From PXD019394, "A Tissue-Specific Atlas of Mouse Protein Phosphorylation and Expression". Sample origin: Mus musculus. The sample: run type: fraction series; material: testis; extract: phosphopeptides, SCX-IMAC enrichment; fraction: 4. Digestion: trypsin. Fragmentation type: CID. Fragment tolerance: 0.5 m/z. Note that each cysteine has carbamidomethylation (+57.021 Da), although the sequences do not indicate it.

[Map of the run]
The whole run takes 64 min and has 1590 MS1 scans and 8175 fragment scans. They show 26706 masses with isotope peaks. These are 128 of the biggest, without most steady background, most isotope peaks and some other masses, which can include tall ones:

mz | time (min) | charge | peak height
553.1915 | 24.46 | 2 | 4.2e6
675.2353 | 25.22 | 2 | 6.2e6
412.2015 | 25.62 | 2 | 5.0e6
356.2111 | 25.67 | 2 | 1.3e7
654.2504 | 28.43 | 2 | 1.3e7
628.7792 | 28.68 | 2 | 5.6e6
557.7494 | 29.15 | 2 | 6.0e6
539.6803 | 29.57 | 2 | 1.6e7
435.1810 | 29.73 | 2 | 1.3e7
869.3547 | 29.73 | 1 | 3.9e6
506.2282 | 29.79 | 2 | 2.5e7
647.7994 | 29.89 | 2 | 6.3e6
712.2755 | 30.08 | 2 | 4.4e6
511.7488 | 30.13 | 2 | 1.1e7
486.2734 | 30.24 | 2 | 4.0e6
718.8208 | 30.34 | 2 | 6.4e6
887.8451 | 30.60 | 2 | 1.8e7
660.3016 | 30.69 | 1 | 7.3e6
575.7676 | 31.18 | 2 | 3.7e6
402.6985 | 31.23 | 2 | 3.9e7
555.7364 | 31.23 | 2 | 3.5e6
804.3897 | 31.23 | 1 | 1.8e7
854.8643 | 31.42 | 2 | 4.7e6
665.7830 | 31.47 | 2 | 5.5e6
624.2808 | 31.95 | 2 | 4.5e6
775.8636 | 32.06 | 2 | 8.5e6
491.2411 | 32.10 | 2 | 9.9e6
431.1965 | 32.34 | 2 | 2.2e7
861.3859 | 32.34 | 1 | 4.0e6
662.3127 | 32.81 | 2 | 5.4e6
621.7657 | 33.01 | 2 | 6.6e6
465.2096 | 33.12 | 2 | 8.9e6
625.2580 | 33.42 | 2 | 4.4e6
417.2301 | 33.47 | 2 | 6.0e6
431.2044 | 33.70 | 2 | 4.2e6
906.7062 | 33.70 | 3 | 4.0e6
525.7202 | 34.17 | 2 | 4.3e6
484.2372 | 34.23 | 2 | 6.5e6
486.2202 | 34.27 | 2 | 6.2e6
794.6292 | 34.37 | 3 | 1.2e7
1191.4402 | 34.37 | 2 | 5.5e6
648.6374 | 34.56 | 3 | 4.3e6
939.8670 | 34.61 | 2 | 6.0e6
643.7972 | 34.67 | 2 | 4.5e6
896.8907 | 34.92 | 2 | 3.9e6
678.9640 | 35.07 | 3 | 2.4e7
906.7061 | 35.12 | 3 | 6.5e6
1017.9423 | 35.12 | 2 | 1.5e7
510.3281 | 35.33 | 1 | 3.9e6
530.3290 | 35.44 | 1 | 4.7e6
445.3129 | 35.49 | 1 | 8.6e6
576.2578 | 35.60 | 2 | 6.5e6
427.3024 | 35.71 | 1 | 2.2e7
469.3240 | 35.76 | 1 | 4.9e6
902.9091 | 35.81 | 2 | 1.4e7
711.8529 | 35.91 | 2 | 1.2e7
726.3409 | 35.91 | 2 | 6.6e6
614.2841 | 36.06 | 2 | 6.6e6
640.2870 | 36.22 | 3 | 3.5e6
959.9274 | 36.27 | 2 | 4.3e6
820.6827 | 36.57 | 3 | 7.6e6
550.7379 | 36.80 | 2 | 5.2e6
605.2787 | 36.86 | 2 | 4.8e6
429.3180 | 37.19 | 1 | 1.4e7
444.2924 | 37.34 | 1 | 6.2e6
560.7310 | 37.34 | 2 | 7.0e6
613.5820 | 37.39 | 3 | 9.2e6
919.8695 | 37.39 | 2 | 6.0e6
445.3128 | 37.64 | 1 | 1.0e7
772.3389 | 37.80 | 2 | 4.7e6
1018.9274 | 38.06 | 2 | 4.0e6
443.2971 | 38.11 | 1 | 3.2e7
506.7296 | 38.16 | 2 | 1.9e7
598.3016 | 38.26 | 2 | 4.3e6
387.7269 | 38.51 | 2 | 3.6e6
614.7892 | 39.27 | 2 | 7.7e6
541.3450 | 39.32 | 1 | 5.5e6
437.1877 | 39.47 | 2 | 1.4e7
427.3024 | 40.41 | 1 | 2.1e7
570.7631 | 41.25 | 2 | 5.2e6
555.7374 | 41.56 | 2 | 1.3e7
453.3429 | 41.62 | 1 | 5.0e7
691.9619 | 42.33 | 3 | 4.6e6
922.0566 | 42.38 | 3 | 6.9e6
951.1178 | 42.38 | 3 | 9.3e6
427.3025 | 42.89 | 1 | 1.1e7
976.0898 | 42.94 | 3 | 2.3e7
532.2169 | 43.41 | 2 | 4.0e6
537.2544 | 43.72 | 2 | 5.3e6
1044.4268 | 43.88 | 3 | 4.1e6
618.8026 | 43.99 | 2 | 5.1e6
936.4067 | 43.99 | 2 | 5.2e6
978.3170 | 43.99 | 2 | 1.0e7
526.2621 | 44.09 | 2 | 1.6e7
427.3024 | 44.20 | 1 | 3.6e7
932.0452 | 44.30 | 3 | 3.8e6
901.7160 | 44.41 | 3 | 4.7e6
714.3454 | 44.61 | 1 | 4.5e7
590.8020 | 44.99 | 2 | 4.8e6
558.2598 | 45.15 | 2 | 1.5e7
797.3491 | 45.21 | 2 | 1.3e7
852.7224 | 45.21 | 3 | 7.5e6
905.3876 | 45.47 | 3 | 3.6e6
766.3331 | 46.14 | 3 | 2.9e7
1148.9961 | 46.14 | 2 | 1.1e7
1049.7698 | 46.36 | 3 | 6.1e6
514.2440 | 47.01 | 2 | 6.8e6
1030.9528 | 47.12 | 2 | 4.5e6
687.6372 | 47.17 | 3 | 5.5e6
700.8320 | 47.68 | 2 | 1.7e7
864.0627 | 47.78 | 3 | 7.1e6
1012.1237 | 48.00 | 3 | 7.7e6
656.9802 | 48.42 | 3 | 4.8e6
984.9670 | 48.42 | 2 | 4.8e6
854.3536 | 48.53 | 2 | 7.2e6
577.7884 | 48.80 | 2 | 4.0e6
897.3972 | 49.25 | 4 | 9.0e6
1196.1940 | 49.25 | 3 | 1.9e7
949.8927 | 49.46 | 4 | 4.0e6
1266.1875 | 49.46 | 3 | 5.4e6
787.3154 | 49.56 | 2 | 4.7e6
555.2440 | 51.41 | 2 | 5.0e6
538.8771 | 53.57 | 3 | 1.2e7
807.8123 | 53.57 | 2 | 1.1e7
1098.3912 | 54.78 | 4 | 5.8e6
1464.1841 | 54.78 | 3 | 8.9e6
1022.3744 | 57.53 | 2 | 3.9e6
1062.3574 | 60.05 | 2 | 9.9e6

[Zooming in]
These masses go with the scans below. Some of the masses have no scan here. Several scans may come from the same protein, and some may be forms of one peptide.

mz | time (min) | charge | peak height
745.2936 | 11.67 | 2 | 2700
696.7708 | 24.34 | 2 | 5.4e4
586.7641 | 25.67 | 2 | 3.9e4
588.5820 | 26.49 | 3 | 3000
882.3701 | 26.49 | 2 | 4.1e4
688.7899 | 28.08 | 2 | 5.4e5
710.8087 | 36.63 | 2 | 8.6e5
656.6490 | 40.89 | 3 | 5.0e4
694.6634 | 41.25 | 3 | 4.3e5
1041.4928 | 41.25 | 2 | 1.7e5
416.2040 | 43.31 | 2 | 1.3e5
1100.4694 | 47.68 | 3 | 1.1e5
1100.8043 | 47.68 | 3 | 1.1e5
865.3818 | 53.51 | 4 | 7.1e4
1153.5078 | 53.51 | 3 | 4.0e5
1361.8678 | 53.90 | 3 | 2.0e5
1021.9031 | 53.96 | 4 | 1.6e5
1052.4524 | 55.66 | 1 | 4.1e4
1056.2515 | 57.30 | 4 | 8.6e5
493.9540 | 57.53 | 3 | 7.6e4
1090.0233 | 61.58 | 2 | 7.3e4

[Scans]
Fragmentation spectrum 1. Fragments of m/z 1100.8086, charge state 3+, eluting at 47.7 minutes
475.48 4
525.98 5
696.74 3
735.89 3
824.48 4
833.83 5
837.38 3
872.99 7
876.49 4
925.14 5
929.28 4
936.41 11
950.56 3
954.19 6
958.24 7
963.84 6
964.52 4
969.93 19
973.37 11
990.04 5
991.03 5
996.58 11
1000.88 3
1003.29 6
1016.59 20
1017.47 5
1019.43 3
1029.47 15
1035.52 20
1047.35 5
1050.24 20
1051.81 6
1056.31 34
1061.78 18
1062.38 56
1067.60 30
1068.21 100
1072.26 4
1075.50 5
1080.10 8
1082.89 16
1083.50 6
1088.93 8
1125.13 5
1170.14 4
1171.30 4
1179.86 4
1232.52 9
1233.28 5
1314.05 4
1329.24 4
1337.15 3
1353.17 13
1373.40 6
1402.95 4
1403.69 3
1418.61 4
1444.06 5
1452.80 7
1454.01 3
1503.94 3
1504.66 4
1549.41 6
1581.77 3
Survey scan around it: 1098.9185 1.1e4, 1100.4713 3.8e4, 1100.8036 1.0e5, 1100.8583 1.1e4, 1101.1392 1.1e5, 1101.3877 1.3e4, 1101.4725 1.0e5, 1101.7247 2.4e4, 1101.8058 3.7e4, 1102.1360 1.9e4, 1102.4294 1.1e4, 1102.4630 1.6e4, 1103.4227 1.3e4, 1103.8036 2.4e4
Match: FFTTGS[Phospho]DSESESSLSGEELVTKPVS[Phospho]GNYGK isolated at M+1
How sure: 15%
Competing matches: FFTTGS[Phospho]DSESESSLS[Phospho]GEELVTKPVSGNYGK isolated at M+1, probability 15%; FFTTGSDSESESS[Phospho]LS[Phospho]GEELVTKPVSGNYGK isolated at M+1, probability 10%; FFTTGSDSESES[Phospho]SLS[Phospho]GEELVTKPVSGNYGK isolated at M+1, probability 5%
Localization is not certain.
Marked peaks (best match):
872.99  y16^2
936.41  y27-H3PO4^3
969.93  y28-H3PO4^3
973.37  y18^2
996.58  y28-H2O^3
1016.59  y19^2
1029.47  y9
1068.21  precursor-H3PO4^3
1075.50  y21-H3PO4^2
1232.52  y23^2
1353.17  y26-H3PO4^2
1403.69  y27-H3PO4^2
1452.80  y27^2

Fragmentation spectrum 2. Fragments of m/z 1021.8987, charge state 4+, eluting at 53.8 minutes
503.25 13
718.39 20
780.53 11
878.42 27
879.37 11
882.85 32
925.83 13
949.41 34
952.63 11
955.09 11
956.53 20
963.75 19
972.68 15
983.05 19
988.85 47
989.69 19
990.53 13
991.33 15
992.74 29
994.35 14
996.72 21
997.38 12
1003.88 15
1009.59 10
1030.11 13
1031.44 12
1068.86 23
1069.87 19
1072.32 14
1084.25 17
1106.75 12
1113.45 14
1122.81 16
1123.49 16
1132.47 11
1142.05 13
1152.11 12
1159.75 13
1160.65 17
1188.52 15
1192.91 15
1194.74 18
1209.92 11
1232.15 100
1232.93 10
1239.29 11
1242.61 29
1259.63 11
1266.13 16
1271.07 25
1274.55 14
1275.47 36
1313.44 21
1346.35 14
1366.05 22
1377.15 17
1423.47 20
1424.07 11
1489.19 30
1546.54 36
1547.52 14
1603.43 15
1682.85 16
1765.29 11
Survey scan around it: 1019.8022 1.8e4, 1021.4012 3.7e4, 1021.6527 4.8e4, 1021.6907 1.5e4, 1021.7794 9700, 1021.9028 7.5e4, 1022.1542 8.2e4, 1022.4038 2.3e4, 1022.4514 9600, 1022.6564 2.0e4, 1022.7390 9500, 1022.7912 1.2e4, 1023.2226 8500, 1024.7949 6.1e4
Match: AAEPAS[Phospho]S[Phospho]SDTDDDDNLFLTQHDPQDMDLCSQLENK isolated at M+2
How sure: 15%
Competing matches: AAEPAS[Phospho]SS[Phospho]DTDDDDNLFLTQHDPQDMDLCSQLENK isolated at M+2, probability 15%; AAEPASS[Phospho]S[Phospho]DTDDDDNLFLTQHDPQDMDLCSQLENK isolated at M+2, probability 15%; AAEPAS[Phospho]SSDT[Phospho]DDDDNLFLTQHDPQDMDLCSQLENK isolated at M+2, probability 10%
Localization is not certain.
Marked peaks (best match):
503.25  y4
718.39  y6
878.42  y7
879.37  y7 isotope
882.85  b16^2
956.53  b17^2
991.33  y8
1003.88  b18-H2O^2
1030.11  y17^2
1106.75  y9
1159.75  y29^3 or y19^2
1366.05  b24^2
1423.47  b25^2
1489.19  b26^2
1546.54  b27^2
1603.43  b28^2 or y27-NH3^2

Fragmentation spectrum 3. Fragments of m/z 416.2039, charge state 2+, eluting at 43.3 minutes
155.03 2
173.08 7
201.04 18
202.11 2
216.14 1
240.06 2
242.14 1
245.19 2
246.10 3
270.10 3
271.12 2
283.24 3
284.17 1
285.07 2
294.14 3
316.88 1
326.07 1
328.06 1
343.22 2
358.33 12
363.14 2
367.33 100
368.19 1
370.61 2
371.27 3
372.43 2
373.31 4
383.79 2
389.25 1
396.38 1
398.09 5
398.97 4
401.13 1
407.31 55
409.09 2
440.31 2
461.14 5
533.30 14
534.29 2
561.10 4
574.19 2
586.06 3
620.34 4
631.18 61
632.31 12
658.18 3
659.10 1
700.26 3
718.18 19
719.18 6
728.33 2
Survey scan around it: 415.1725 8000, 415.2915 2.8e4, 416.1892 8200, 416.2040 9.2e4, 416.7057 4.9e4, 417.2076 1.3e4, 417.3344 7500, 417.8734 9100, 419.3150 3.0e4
Match: LSGLS[Phospho]FK
How sure: 90%
Marked peaks:
173.08  a2
201.04  b2
294.14  y2
363.14  y3-H3PO4
367.33  precursor-H3PO4^2
371.27  b4
407.31  precursor-H2O^2
440.31  b5-H3PO4
461.14  y3
533.30  y5-H3PO4
534.29  y5-H3PO4 isotope
574.19  y4
620.34  y6-H3PO4
631.18  y5
632.31  y5 isotope
700.26  y6-H2O
718.18  y6
719.18  y6 isotope

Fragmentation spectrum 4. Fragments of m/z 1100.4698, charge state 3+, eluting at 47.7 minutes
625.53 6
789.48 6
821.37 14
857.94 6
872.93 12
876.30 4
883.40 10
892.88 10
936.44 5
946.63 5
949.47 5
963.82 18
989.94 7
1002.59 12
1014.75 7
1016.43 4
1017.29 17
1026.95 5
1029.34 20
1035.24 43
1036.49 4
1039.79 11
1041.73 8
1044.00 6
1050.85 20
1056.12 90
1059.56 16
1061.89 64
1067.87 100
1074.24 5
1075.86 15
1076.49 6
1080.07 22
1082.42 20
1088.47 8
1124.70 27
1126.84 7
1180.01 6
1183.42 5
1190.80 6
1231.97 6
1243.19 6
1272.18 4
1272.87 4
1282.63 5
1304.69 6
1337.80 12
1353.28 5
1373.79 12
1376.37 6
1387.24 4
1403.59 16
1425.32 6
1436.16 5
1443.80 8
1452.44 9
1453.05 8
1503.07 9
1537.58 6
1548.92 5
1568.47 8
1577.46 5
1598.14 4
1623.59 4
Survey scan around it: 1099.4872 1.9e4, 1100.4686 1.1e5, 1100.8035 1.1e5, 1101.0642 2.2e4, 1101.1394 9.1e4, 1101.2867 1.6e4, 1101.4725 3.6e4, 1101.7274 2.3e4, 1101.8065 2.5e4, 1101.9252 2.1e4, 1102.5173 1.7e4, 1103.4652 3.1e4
Match: FFTTGS[Phospho]DSESESSLS[Phospho]GEELVTKPVSGNYGK
How sure: 25%
Competing matches: FFTTGSDS[Phospho]ESESSLS[Phospho]GEELVTKPVSGNYGK, probability 10%; FFTTGSDSESESS[Phospho]LS[Phospho]GEELVTKPVSGNYGK, probability 10%; FFTT[Phospho]GSDSESESSLS[Phospho]GEELVTKPVSGNYGK, probability 10%
Localization is not certain.
Marked peaks (best match):
821.37  y8
872.93  y16^2
949.47  y9
1002.59  y28^3
1016.43  y19^2
1026.95  b19-H3PO4^2
1067.87  precursor-H3PO4^3
1075.86  b19^2 or y21-H3PO4^2
1124.70  y21^2
1353.28  y26-H3PO4^2
1373.79  y25^2 or y13-H2O
1403.59  y27-H3PO4^2
1452.44  y27^2
1503.07  y28^2
1537.58  b14-H2O
1548.92  b28^2

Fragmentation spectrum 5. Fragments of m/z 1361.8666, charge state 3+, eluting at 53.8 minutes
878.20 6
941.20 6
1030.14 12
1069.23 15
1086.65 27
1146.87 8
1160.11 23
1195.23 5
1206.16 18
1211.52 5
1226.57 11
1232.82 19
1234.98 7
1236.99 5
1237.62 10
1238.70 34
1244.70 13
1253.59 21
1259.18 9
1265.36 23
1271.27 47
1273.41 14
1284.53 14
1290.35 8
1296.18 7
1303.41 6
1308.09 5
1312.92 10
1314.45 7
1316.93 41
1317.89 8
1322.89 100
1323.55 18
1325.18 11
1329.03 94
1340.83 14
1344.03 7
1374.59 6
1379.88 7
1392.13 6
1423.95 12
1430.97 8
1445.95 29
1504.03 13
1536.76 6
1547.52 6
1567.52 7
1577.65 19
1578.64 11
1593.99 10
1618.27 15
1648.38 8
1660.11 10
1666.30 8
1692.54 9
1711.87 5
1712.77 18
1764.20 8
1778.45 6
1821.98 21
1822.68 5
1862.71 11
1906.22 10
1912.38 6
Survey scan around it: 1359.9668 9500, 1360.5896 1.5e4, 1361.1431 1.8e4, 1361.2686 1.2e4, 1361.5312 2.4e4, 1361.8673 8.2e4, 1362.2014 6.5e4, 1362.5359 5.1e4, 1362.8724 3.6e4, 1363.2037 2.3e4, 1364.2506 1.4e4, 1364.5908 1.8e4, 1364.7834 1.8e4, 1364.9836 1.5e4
Match: AAEPASS[Phospho]S[Phospho]DTDDDDNLFLTQHDPQDMDLCSQLENK isolated at M+1
How sure: 25%
Competing matches: AAEPAS[Phospho]SS[Phospho]DTDDDDNLFLTQHDPQDMDLCSQLENK isolated at M+1, probability 20%; AAEPAS[Phospho]S[Phospho]SDTDDDDNLFLTQHDPQDMDLCSQLENK isolated at M+1, probability 15%; AAEPASS[Phospho]SDT[Phospho]DDDDNLFLTQHDPQDMDLCSQLENK isolated at M+1, probability 10%
Localization is not certain.
Marked peaks (best match):
1030.14  y17^2
1086.65  y18^2
1146.87  b21-H3PO4^2
1160.11  y19^2
1237.62  y10
1238.70  y32-H3PO4^3 or y31^3
1244.70  b22-H2O^2
1253.59  b22^2
1271.27  y32^3
1273.41  y21^2
1314.45  y33^3
1316.93  b24-H3PO4^2
1329.03  precursor-H3PO4^3
1374.59  b25-H3PO4^2
1423.95  b25^2
1445.95  y24^2
1504.03  y25^2
1577.65  y13
1578.64  y13 isotope
1692.54  y14
1862.71  b33-H3PO4^2
1906.22  y32^2

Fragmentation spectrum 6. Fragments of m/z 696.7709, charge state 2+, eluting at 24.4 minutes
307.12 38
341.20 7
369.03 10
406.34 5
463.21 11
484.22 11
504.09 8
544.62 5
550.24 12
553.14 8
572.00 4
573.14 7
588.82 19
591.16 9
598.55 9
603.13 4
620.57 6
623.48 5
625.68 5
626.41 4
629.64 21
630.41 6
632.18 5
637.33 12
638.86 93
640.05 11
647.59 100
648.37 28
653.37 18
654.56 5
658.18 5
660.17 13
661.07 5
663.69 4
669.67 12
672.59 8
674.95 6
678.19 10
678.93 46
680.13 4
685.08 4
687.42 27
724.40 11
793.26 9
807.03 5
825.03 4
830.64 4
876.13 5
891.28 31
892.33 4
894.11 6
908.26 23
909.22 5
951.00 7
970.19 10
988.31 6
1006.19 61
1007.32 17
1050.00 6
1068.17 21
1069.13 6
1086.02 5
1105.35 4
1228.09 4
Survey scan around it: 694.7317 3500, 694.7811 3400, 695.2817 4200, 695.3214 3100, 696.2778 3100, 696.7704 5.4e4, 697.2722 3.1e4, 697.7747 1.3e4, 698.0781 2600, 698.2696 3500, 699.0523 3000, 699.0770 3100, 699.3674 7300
Match: ESAVDS[Phospho]SSSGVCK
How sure: 98%
Marked peaks:
307.12  y2
369.03  b4-H2O
406.34  y3
463.21  y4
484.22  b5-H2O
550.24  y5
553.14  y10^2
588.82  y11^2
632.18  y12^2
637.33  y6
647.59  precursor-H3PO4^2
658.18  b7-H3PO4
724.40  y7
793.26  y8-H3PO4
891.28  y8
892.33  y8 isotope
908.26  y9-H3PO4
909.22  y9-H3PO4 isotope
1006.19  y9
1007.32  y9 isotope
1105.35  y10

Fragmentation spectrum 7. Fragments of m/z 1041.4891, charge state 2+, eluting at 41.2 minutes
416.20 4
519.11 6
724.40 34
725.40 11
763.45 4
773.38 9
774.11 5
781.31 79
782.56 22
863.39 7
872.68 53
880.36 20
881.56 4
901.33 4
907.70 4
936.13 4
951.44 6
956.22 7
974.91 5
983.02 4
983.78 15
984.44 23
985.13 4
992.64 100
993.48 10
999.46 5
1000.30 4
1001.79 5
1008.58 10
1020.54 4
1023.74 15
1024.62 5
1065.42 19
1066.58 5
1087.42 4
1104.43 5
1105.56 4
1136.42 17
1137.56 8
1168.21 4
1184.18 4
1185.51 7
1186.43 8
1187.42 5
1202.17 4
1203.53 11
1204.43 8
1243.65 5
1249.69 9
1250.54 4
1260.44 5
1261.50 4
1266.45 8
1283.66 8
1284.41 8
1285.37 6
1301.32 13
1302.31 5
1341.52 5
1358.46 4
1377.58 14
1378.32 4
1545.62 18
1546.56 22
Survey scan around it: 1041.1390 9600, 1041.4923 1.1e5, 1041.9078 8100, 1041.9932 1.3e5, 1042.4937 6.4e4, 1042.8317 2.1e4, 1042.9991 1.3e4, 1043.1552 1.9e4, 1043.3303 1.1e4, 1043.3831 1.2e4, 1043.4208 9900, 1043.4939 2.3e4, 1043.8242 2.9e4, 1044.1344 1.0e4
Match: NGS[Phospho]PTPAGALAGGAVGPPGGPGSR
How sure: 90%
Competing matches: NGSPT[Phospho]PAGALAGGAVGPPGGPGSR, probability 5%
Localization is not certain.
Marked peaks (best match):
416.20  y4
519.11  b5-H2O
724.40  y8
725.40  y8 isotope
773.38  y19^2
781.31  y9
872.68  y21^2
880.36  y10
881.56  y10 isotope
951.44  y11
984.44  y23^2
992.64  precursor-H3PO4^2
999.46  b11-H2O
1008.58  y12
1065.42  y13
1066.58  y13 isotope
1104.43  b14-H3PO4
1105.56  b14-H3PO4 isotope
1136.42  y14
1137.56  y14 isotope
1185.51  b14-NH3
1203.53  b15-H3PO4
1204.43  b15-H3PO4 isotope
1249.69  y15
1250.54  y15 isotope
1260.44  b16-H3PO4
1261.50  b16-H3PO4 isotope
1283.66  b15-H2O
1284.41  b15-NH3
1285.37  b15-NH3 isotope
1301.32  b15
1302.31  b15 isotope
1341.52  b16-NH3
1358.46  b16
1377.58  y17
1545.62  y19

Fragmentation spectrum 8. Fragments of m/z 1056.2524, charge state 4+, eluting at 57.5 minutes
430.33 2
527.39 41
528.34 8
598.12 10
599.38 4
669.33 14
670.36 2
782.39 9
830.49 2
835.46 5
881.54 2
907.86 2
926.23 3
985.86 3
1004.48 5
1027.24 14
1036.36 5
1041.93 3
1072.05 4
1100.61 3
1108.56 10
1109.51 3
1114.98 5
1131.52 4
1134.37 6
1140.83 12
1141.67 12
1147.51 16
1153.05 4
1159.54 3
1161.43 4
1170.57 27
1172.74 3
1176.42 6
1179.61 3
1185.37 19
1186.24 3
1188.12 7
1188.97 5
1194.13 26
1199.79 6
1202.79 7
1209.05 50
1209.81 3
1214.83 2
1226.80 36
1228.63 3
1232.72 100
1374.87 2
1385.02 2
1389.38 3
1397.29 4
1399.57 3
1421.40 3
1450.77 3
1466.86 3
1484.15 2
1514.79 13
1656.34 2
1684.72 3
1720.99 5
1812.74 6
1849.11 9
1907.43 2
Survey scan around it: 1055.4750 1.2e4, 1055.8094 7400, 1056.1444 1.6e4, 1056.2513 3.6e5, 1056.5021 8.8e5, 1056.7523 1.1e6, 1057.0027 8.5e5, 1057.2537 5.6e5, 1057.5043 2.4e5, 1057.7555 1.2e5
Match: SS[Phospho]PPRPQPPPPLLGTVS[Phospho]SPSSS[Phospho]PTHLWPSEVIAAPPSAR
How sure: 25%
Competing matches: S[Phospho]SPPRPQPPPPLLGTVSS[Phospho]PSSS[Phospho]PTHLWPSEVIAAPPSAR, probability 20%; S[Phospho]SPPRPQPPPPLLGTVS[Phospho]SPSSS[Phospho]PTHLWPSEVIAAPPSAR, probability 5%
Localization is not certain.
Marked peaks (best match):
430.33  y4
527.39  y5
528.34  y5 isotope
598.12  y6 or y12^2
669.33  y7
670.36  y7 isotope
782.39  y8
830.49  b7
881.54  y9
907.86  y25^3
1027.24  b19^2
1041.93  y19^2
1108.56  b30-H2O^3
1147.51  b31^3
1185.37  b32^3
1209.05  b33^3
1226.80  b34-H2O^3
1232.72  b34^3
1397.29  y27-H3PO4^2
1514.79  b27^2
1684.72  b16-NH3
1720.99  b31^2
1812.74  b33^2

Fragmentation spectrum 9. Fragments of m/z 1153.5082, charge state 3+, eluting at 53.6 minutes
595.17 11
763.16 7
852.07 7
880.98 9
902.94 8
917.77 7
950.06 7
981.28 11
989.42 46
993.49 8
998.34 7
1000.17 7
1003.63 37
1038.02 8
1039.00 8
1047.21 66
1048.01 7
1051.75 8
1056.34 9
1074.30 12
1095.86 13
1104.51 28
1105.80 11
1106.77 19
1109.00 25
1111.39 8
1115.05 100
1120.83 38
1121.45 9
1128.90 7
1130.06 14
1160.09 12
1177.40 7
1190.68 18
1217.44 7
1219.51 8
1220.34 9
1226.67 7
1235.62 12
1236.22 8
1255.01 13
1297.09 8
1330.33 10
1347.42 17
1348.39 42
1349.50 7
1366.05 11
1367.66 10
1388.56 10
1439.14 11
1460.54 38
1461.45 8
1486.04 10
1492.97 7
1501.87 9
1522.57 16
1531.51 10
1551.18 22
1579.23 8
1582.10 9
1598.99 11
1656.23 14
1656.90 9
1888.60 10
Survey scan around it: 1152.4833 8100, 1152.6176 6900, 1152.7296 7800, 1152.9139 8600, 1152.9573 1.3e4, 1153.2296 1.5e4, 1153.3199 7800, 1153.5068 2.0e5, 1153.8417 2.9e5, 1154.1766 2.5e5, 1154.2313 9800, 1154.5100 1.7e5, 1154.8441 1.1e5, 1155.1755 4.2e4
Match: RCS[Phospho]VTS[Phospho]VESTVSSGTQTAIQDDPEQFEVIK
How sure: 40%
Competing matches: RCSVT[Phospho]S[Phospho]VESTVSSGTQTAIQDDPEQFEVIK, probability 20%; RCS[Phospho]VT[Phospho]SVESTVSSGTQTAIQDDPEQFEVIK, probability 10%
Localization is not certain.
Marked peaks (best match):
763.16  y6
852.07  b7-H3PO4
880.98  y15^2
950.06  b7
981.28  b8-H3PO4
989.42  y8
1000.17  b18^2
1003.63  y18^2
1038.02  y19-H2O^2
1047.21  y19^2
1056.34  b19^2
1104.51  y9
1111.39  b20-H2O^2
1120.83  precursor-H3PO4^3
1128.90  b21-H3PO4^2
1190.68  y22^2
1219.51  y10
1235.62  b22^2
1255.01  y23^2
1347.42  y11
1348.39  b24^2
1388.56  y25^2
1439.14  y27-H3PO4^2 or y26^2
1460.54  y12
1461.45  y12 isotope
1486.04  b26^2
1501.87  b27-H3PO4^2
1522.57  y28-H3PO4^2 or b13-H2O
1531.51  y13
1656.90  b29^2

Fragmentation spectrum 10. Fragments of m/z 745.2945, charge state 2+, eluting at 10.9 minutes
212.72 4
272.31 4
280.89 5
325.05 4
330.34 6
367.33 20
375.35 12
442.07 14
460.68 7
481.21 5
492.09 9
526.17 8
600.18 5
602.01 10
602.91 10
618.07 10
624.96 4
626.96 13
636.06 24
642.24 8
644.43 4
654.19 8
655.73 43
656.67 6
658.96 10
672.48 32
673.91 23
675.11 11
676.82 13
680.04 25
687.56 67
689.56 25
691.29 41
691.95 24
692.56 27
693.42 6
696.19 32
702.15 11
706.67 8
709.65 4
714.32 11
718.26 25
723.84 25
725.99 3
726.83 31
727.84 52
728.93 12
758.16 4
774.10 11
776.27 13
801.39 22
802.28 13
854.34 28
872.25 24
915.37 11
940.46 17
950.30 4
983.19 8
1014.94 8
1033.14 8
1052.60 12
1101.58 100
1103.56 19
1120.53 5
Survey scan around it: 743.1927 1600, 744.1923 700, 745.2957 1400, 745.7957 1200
Match: DSGETQASSSTS[Phospho]PR
How sure: 85%
Competing matches: DSGETQASSS[Phospho]TSPR, probability 5%
Localization is not certain.
Marked peaks (best match):
272.31  y2
600.18  b6-H2O
618.07  b6
644.43  y12^2
696.19  precursor-H3PO4^2
714.32  y6
758.16  b8-H2O
776.27  b8
801.39  y7
802.28  y7 isotope
854.34  y8-H2O
872.25  y8
950.30  b10
1101.58  y10
1120.53  b12-H3PO4

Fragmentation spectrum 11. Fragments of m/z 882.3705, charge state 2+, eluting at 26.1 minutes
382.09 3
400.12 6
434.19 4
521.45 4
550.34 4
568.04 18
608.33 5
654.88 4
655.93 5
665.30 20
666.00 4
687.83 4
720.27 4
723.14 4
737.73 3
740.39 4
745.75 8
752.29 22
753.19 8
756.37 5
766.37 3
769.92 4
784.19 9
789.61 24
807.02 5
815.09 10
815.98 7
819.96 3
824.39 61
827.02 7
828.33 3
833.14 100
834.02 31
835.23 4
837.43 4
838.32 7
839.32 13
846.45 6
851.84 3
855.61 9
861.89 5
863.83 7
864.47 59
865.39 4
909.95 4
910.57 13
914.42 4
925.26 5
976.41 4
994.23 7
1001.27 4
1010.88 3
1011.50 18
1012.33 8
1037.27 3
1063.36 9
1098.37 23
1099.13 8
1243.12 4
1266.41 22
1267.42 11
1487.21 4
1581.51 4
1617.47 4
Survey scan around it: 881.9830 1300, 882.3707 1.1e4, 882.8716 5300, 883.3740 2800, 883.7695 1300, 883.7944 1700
Match: DASGS[Phospho]PASTASSGSSSSLK
How sure: 90%
Competing matches: DAS[Phospho]GSPASTASSGSSSSLK, probability 5%
Localization is not certain.
Marked peaks (best match):
400.12  b5-H3PO4
434.19  y4
568.04  b7-H3PO4
608.33  y6
665.30  y7
740.39  y17-H3PO4^2
745.75  y16^2
752.29  y8
753.19  b8
756.37  b9-H3PO4
789.61  y17^2
833.14  precursor-H3PO4^2
839.32  y9
910.57  y10
914.42  b11-H3PO4
925.26  b10
994.23  b11-H2O
1001.27  b12-H3PO4
1011.50  y11
1012.33  b11
1098.37  y12
1266.41  y14
1267.42  y14 isotope
1617.47  b18

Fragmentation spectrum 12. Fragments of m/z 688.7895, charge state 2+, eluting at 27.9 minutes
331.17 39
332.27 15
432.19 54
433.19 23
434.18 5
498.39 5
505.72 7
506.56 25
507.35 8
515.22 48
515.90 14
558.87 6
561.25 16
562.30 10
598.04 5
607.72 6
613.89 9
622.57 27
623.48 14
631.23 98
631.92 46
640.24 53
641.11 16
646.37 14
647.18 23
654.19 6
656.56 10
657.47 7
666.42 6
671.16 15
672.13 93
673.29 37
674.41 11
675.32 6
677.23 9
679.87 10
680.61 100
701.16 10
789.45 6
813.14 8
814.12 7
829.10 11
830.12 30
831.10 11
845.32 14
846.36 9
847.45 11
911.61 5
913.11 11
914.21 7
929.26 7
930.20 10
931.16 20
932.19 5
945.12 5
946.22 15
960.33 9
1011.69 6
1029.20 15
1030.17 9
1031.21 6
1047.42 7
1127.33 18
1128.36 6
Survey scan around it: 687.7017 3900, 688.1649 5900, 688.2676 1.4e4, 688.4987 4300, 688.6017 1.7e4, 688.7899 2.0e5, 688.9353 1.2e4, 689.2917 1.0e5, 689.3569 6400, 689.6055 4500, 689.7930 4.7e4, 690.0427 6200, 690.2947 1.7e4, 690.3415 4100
Match: YSS[Phospho]NGNLETPSK
How sure: 60%
Competing matches: YS[Phospho]SNGNLETPSK, probability 40%
Localization is not certain.
Marked peaks (best match):
331.17  y3
432.19  y4
434.18  b4-H3PO4
515.22  b4-NH3 or y10-H3PO4^2
561.25  y5
640.24  precursor-H3PO4^2
679.87  precursor-H2O^2
680.61  precursor-NH3^2
845.32  y8
846.36  y8 isotope
847.45  b8-H3PO4
945.12  b8

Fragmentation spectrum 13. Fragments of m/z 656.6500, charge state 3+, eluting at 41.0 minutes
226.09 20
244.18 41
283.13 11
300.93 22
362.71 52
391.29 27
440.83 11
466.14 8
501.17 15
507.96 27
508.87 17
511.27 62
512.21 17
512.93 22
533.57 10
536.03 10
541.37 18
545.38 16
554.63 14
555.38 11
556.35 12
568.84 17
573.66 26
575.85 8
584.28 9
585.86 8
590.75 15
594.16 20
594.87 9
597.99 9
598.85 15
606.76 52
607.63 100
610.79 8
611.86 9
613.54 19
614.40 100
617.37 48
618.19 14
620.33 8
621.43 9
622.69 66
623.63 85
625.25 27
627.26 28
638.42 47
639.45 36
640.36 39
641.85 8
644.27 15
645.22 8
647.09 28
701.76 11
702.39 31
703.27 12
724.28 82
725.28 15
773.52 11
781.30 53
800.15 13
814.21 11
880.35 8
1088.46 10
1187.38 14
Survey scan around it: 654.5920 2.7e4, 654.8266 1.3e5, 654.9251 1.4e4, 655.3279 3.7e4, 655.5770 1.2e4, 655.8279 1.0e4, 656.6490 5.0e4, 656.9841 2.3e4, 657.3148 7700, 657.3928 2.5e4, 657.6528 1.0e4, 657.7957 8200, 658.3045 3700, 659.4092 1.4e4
Compared with scan 7, this peptide measures about 114.04 Da lighter. Shared peaks include that scan's y8, y9, y10 and y19^2. Shifted by that mass: that scan's b15 to 1187.38 (b14 here).
Match: GS[Phospho]PTPAGALAGGAVGPPGGPGSR
How sure: 65%
Competing matches: GSPT[Phospho]PAGALAGGAVGPPGGPGSR, probability 25%
Localization is not certain.
Marked peaks (best match):
362.71  y8^2
391.29  y9^2
440.83  y10^2
533.57  y13^2
545.38  b14-H3PO4^2
568.84  y14^2
573.66  b15-H3PO4^2
594.16  b14^2
620.33  a7
622.69  b15^2
623.63  precursor-H3PO4^3
625.25  y15^2
627.26  y7
724.28  y8
725.28  y8 isotope
773.52  y19^2
781.30  y9
814.21  b9-H2O
880.35  y10
1088.46  b13
1187.38  b14

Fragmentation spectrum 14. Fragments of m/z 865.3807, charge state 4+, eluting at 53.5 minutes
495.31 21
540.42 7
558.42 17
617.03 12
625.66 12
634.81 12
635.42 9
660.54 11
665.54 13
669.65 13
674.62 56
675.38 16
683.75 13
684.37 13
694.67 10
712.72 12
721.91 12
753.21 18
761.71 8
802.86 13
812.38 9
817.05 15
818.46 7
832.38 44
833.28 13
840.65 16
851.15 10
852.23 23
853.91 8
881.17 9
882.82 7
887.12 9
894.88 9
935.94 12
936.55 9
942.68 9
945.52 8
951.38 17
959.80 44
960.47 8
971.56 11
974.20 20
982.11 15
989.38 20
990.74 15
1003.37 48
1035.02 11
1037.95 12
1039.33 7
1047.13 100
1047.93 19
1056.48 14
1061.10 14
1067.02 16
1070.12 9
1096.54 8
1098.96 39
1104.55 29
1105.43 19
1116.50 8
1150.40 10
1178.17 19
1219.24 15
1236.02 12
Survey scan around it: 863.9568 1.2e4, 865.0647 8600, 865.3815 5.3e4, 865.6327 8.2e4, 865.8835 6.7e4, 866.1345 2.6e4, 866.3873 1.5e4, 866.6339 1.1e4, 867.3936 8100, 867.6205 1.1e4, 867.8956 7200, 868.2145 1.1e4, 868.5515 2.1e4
Match: RCS[Phospho]VTS[Phospho]VESTVSSGTQTAIQDDPEQFEVIK
How sure: 45%
Competing matches: RCS[Phospho]VT[Phospho]SVESTVSSGTQTAIQDDPEQFEVIK, probability 20%; RCSVT[Phospho]S[Phospho]VESTVSSGTQTAIQDDPEQFEVIK, probability 15%; RCS[Phospho]VTSVES[Phospho]TVSSGTQTAIQDDPEQFEVIK, probability 5%
Localization is not certain.
Marked peaks (best match):
495.31  y8^2
540.42  b8^2
635.42  y5
674.62  y11^2 or b11-H2O^2
683.75  b11^2
753.21  b6-H3PO4
851.15  b6
852.23  b7-H3PO4
881.17  y15^2
959.80  y17^2
989.38  y8
1003.37  y18^2
1047.13  y19^2
1056.48  b19^2
1096.54  y20^2
1104.55  y9
1105.43  y9 isotope
1178.17  b21^2

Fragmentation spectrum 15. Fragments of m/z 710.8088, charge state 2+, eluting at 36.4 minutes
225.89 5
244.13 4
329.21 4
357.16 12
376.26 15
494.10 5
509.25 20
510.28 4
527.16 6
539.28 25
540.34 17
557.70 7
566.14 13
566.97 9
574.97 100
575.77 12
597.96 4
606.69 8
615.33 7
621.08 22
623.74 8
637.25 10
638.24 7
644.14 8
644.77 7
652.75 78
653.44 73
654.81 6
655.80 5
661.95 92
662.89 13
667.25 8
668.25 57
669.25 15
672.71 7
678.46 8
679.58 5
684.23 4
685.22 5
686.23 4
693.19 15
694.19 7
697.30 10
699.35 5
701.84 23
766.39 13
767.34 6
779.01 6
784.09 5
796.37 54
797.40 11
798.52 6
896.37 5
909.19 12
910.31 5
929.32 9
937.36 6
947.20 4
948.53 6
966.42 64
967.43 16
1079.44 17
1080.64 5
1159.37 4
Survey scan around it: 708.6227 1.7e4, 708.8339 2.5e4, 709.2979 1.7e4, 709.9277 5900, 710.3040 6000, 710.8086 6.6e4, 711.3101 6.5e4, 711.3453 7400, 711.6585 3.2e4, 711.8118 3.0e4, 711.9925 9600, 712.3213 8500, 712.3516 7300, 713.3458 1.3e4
Match: SSS[Phospho]LGLQEYNSR
How sure: 70%
Competing matches: S[Phospho]SSLGLQEYNSR, probability 15%; SS[Phospho]SLGLQEYNSR, probability 15%
Localization is not certain.
Marked peaks (best match):
357.16  b4-H3PO4
376.26  y3
494.10  b5-H2O
527.16  b6-H3PO4
539.28  y4
574.97  y10-H3PO4^2
623.74  y10^2
661.95  precursor-H3PO4^2
667.25  y11^2
668.25  y5
669.25  y5 isotope
701.84  precursor-H2O^2
796.37  y6
797.40  y6 isotope
909.19  y7
910.31  y7 isotope
948.53  y8-H2O
966.42  y8
967.43  y8 isotope
1079.44  y9
1159.37  b10

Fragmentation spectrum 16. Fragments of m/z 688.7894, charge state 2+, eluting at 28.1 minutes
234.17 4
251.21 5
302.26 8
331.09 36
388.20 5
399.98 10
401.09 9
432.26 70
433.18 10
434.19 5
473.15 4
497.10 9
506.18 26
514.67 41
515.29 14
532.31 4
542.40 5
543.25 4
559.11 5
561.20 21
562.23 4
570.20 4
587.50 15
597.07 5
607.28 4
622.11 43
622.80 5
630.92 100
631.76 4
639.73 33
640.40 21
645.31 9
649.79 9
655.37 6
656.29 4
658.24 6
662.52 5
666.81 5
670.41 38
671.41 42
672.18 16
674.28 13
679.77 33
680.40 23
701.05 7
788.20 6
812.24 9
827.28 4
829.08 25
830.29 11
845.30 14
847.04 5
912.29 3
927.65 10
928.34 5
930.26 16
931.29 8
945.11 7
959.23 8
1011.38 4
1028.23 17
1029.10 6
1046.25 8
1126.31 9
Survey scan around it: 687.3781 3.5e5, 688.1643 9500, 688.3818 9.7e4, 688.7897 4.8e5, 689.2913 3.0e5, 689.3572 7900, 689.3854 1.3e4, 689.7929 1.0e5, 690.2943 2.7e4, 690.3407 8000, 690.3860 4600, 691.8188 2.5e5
Match: YSS[Phospho]NGNLETPSK
How sure: 99%
Marked peaks:
234.17  y2
331.09  y3
399.98  b3-H2O
432.26  y4
433.18  y4 isotope
514.67  y10-H3PO4^2
561.20  y5
562.23  y5 isotope
607.28  y11^2
639.73  precursor-H3PO4^2
674.28  y6
679.77  precursor-H2O^2
827.28  y8-H2O
845.30  y8
928.34  b8-NH3
945.11  b8
1028.23  b9-H2O
1029.10  b9-H2O isotope
1046.25  b9
1126.31  y10 or b10-NH3

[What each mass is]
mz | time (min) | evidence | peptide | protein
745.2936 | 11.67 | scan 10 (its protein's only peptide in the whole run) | DSGETQASSSTS[Phospho]PR (site uncertain) | Nhej1 (rests on one peptide)
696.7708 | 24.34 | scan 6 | ESAVDS[Phospho]SSSGVCK | Larp7
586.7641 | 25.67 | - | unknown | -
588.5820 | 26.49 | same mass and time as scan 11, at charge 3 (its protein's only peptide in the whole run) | DASGS[Phospho]PASTASSGSSSSLK (site uncertain) | Tle1 (rests on one peptide)
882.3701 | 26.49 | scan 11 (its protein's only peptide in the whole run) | DASGS[Phospho]PASTASSGSSSSLK (site uncertain) | Tle1 (rests on one peptide)
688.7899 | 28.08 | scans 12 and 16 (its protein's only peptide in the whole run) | YSS[Phospho]NGNLETPSK | Ocln (rests on one peptide)
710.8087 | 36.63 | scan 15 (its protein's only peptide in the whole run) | SSS[Phospho]LGLQEYNSR (site uncertain) | Rab11fip3 (rests on one peptide)
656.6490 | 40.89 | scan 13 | GS[Phospho]PTPAGALAGGAVGPPGGPGSR (site uncertain) | Fam117b
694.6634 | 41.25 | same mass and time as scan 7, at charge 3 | NGS[Phospho]PTPAGALAGGAVGPPGGPGSR (site uncertain) | Fam117b
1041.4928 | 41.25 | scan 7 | NGS[Phospho]PTPAGALAGGAVGPPGGPGSR (site uncertain) | Fam117b
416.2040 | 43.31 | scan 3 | LSGLS[Phospho]FK | Marcksl1
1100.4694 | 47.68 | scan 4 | FFTTGS[Phospho]DSESESSLS[Phospho]GEELVTKPVSGNYGK (only a guess) | Eif3c, if the peptide is right
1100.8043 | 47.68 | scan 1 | FFTTGS[Phospho]DSESESSLSGEELVTKPVS[Phospho]GNYGK isolated at M+1 (only a guess) | Eif3c, if the peptide is right
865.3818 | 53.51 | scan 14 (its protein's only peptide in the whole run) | RCS[Phospho]VTS[Phospho]VESTVSSGTQTAIQDDPEQFEVIK (site uncertain) | Arfgef2 (rests on one peptide)
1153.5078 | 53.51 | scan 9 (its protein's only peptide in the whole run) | RCS[Phospho]VTS[Phospho]VESTVSSGTQTAIQDDPEQFEVIK (only a guess) | Arfgef2, if the peptide is right (rests on one peptide)
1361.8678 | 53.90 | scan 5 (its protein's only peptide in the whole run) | AAEPASS[Phospho]S[Phospho]DTDDDDNLFLTQHDPQDMDLCSQLENK isolated at M+1 (only a guess) | Setx, if the peptide is right (rests on one peptide)
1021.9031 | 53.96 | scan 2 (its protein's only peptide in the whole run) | AAEPAS[Phospho]S[Phospho]SDTDDDDNLFLTQHDPQDMDLCSQLENK isolated at M+2 (only a guess) | Setx, if the peptide is right (rests on one peptide)
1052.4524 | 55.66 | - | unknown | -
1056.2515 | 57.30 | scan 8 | SS[Phospho]PPRPQPPPPLLGTVS[Phospho]SPSSS[Phospho]PTHLWPSEVIAAPPSAR (only a guess) | Fam117b, if the peptide is right
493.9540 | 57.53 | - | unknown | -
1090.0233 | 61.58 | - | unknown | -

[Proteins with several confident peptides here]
- Scans 7 and 13: 2 peptides of Protein FAM117B (Fam117b, Q3U3E2). These scans cover residues 8-31 of its 584 residues. Scan 8 may belong here too.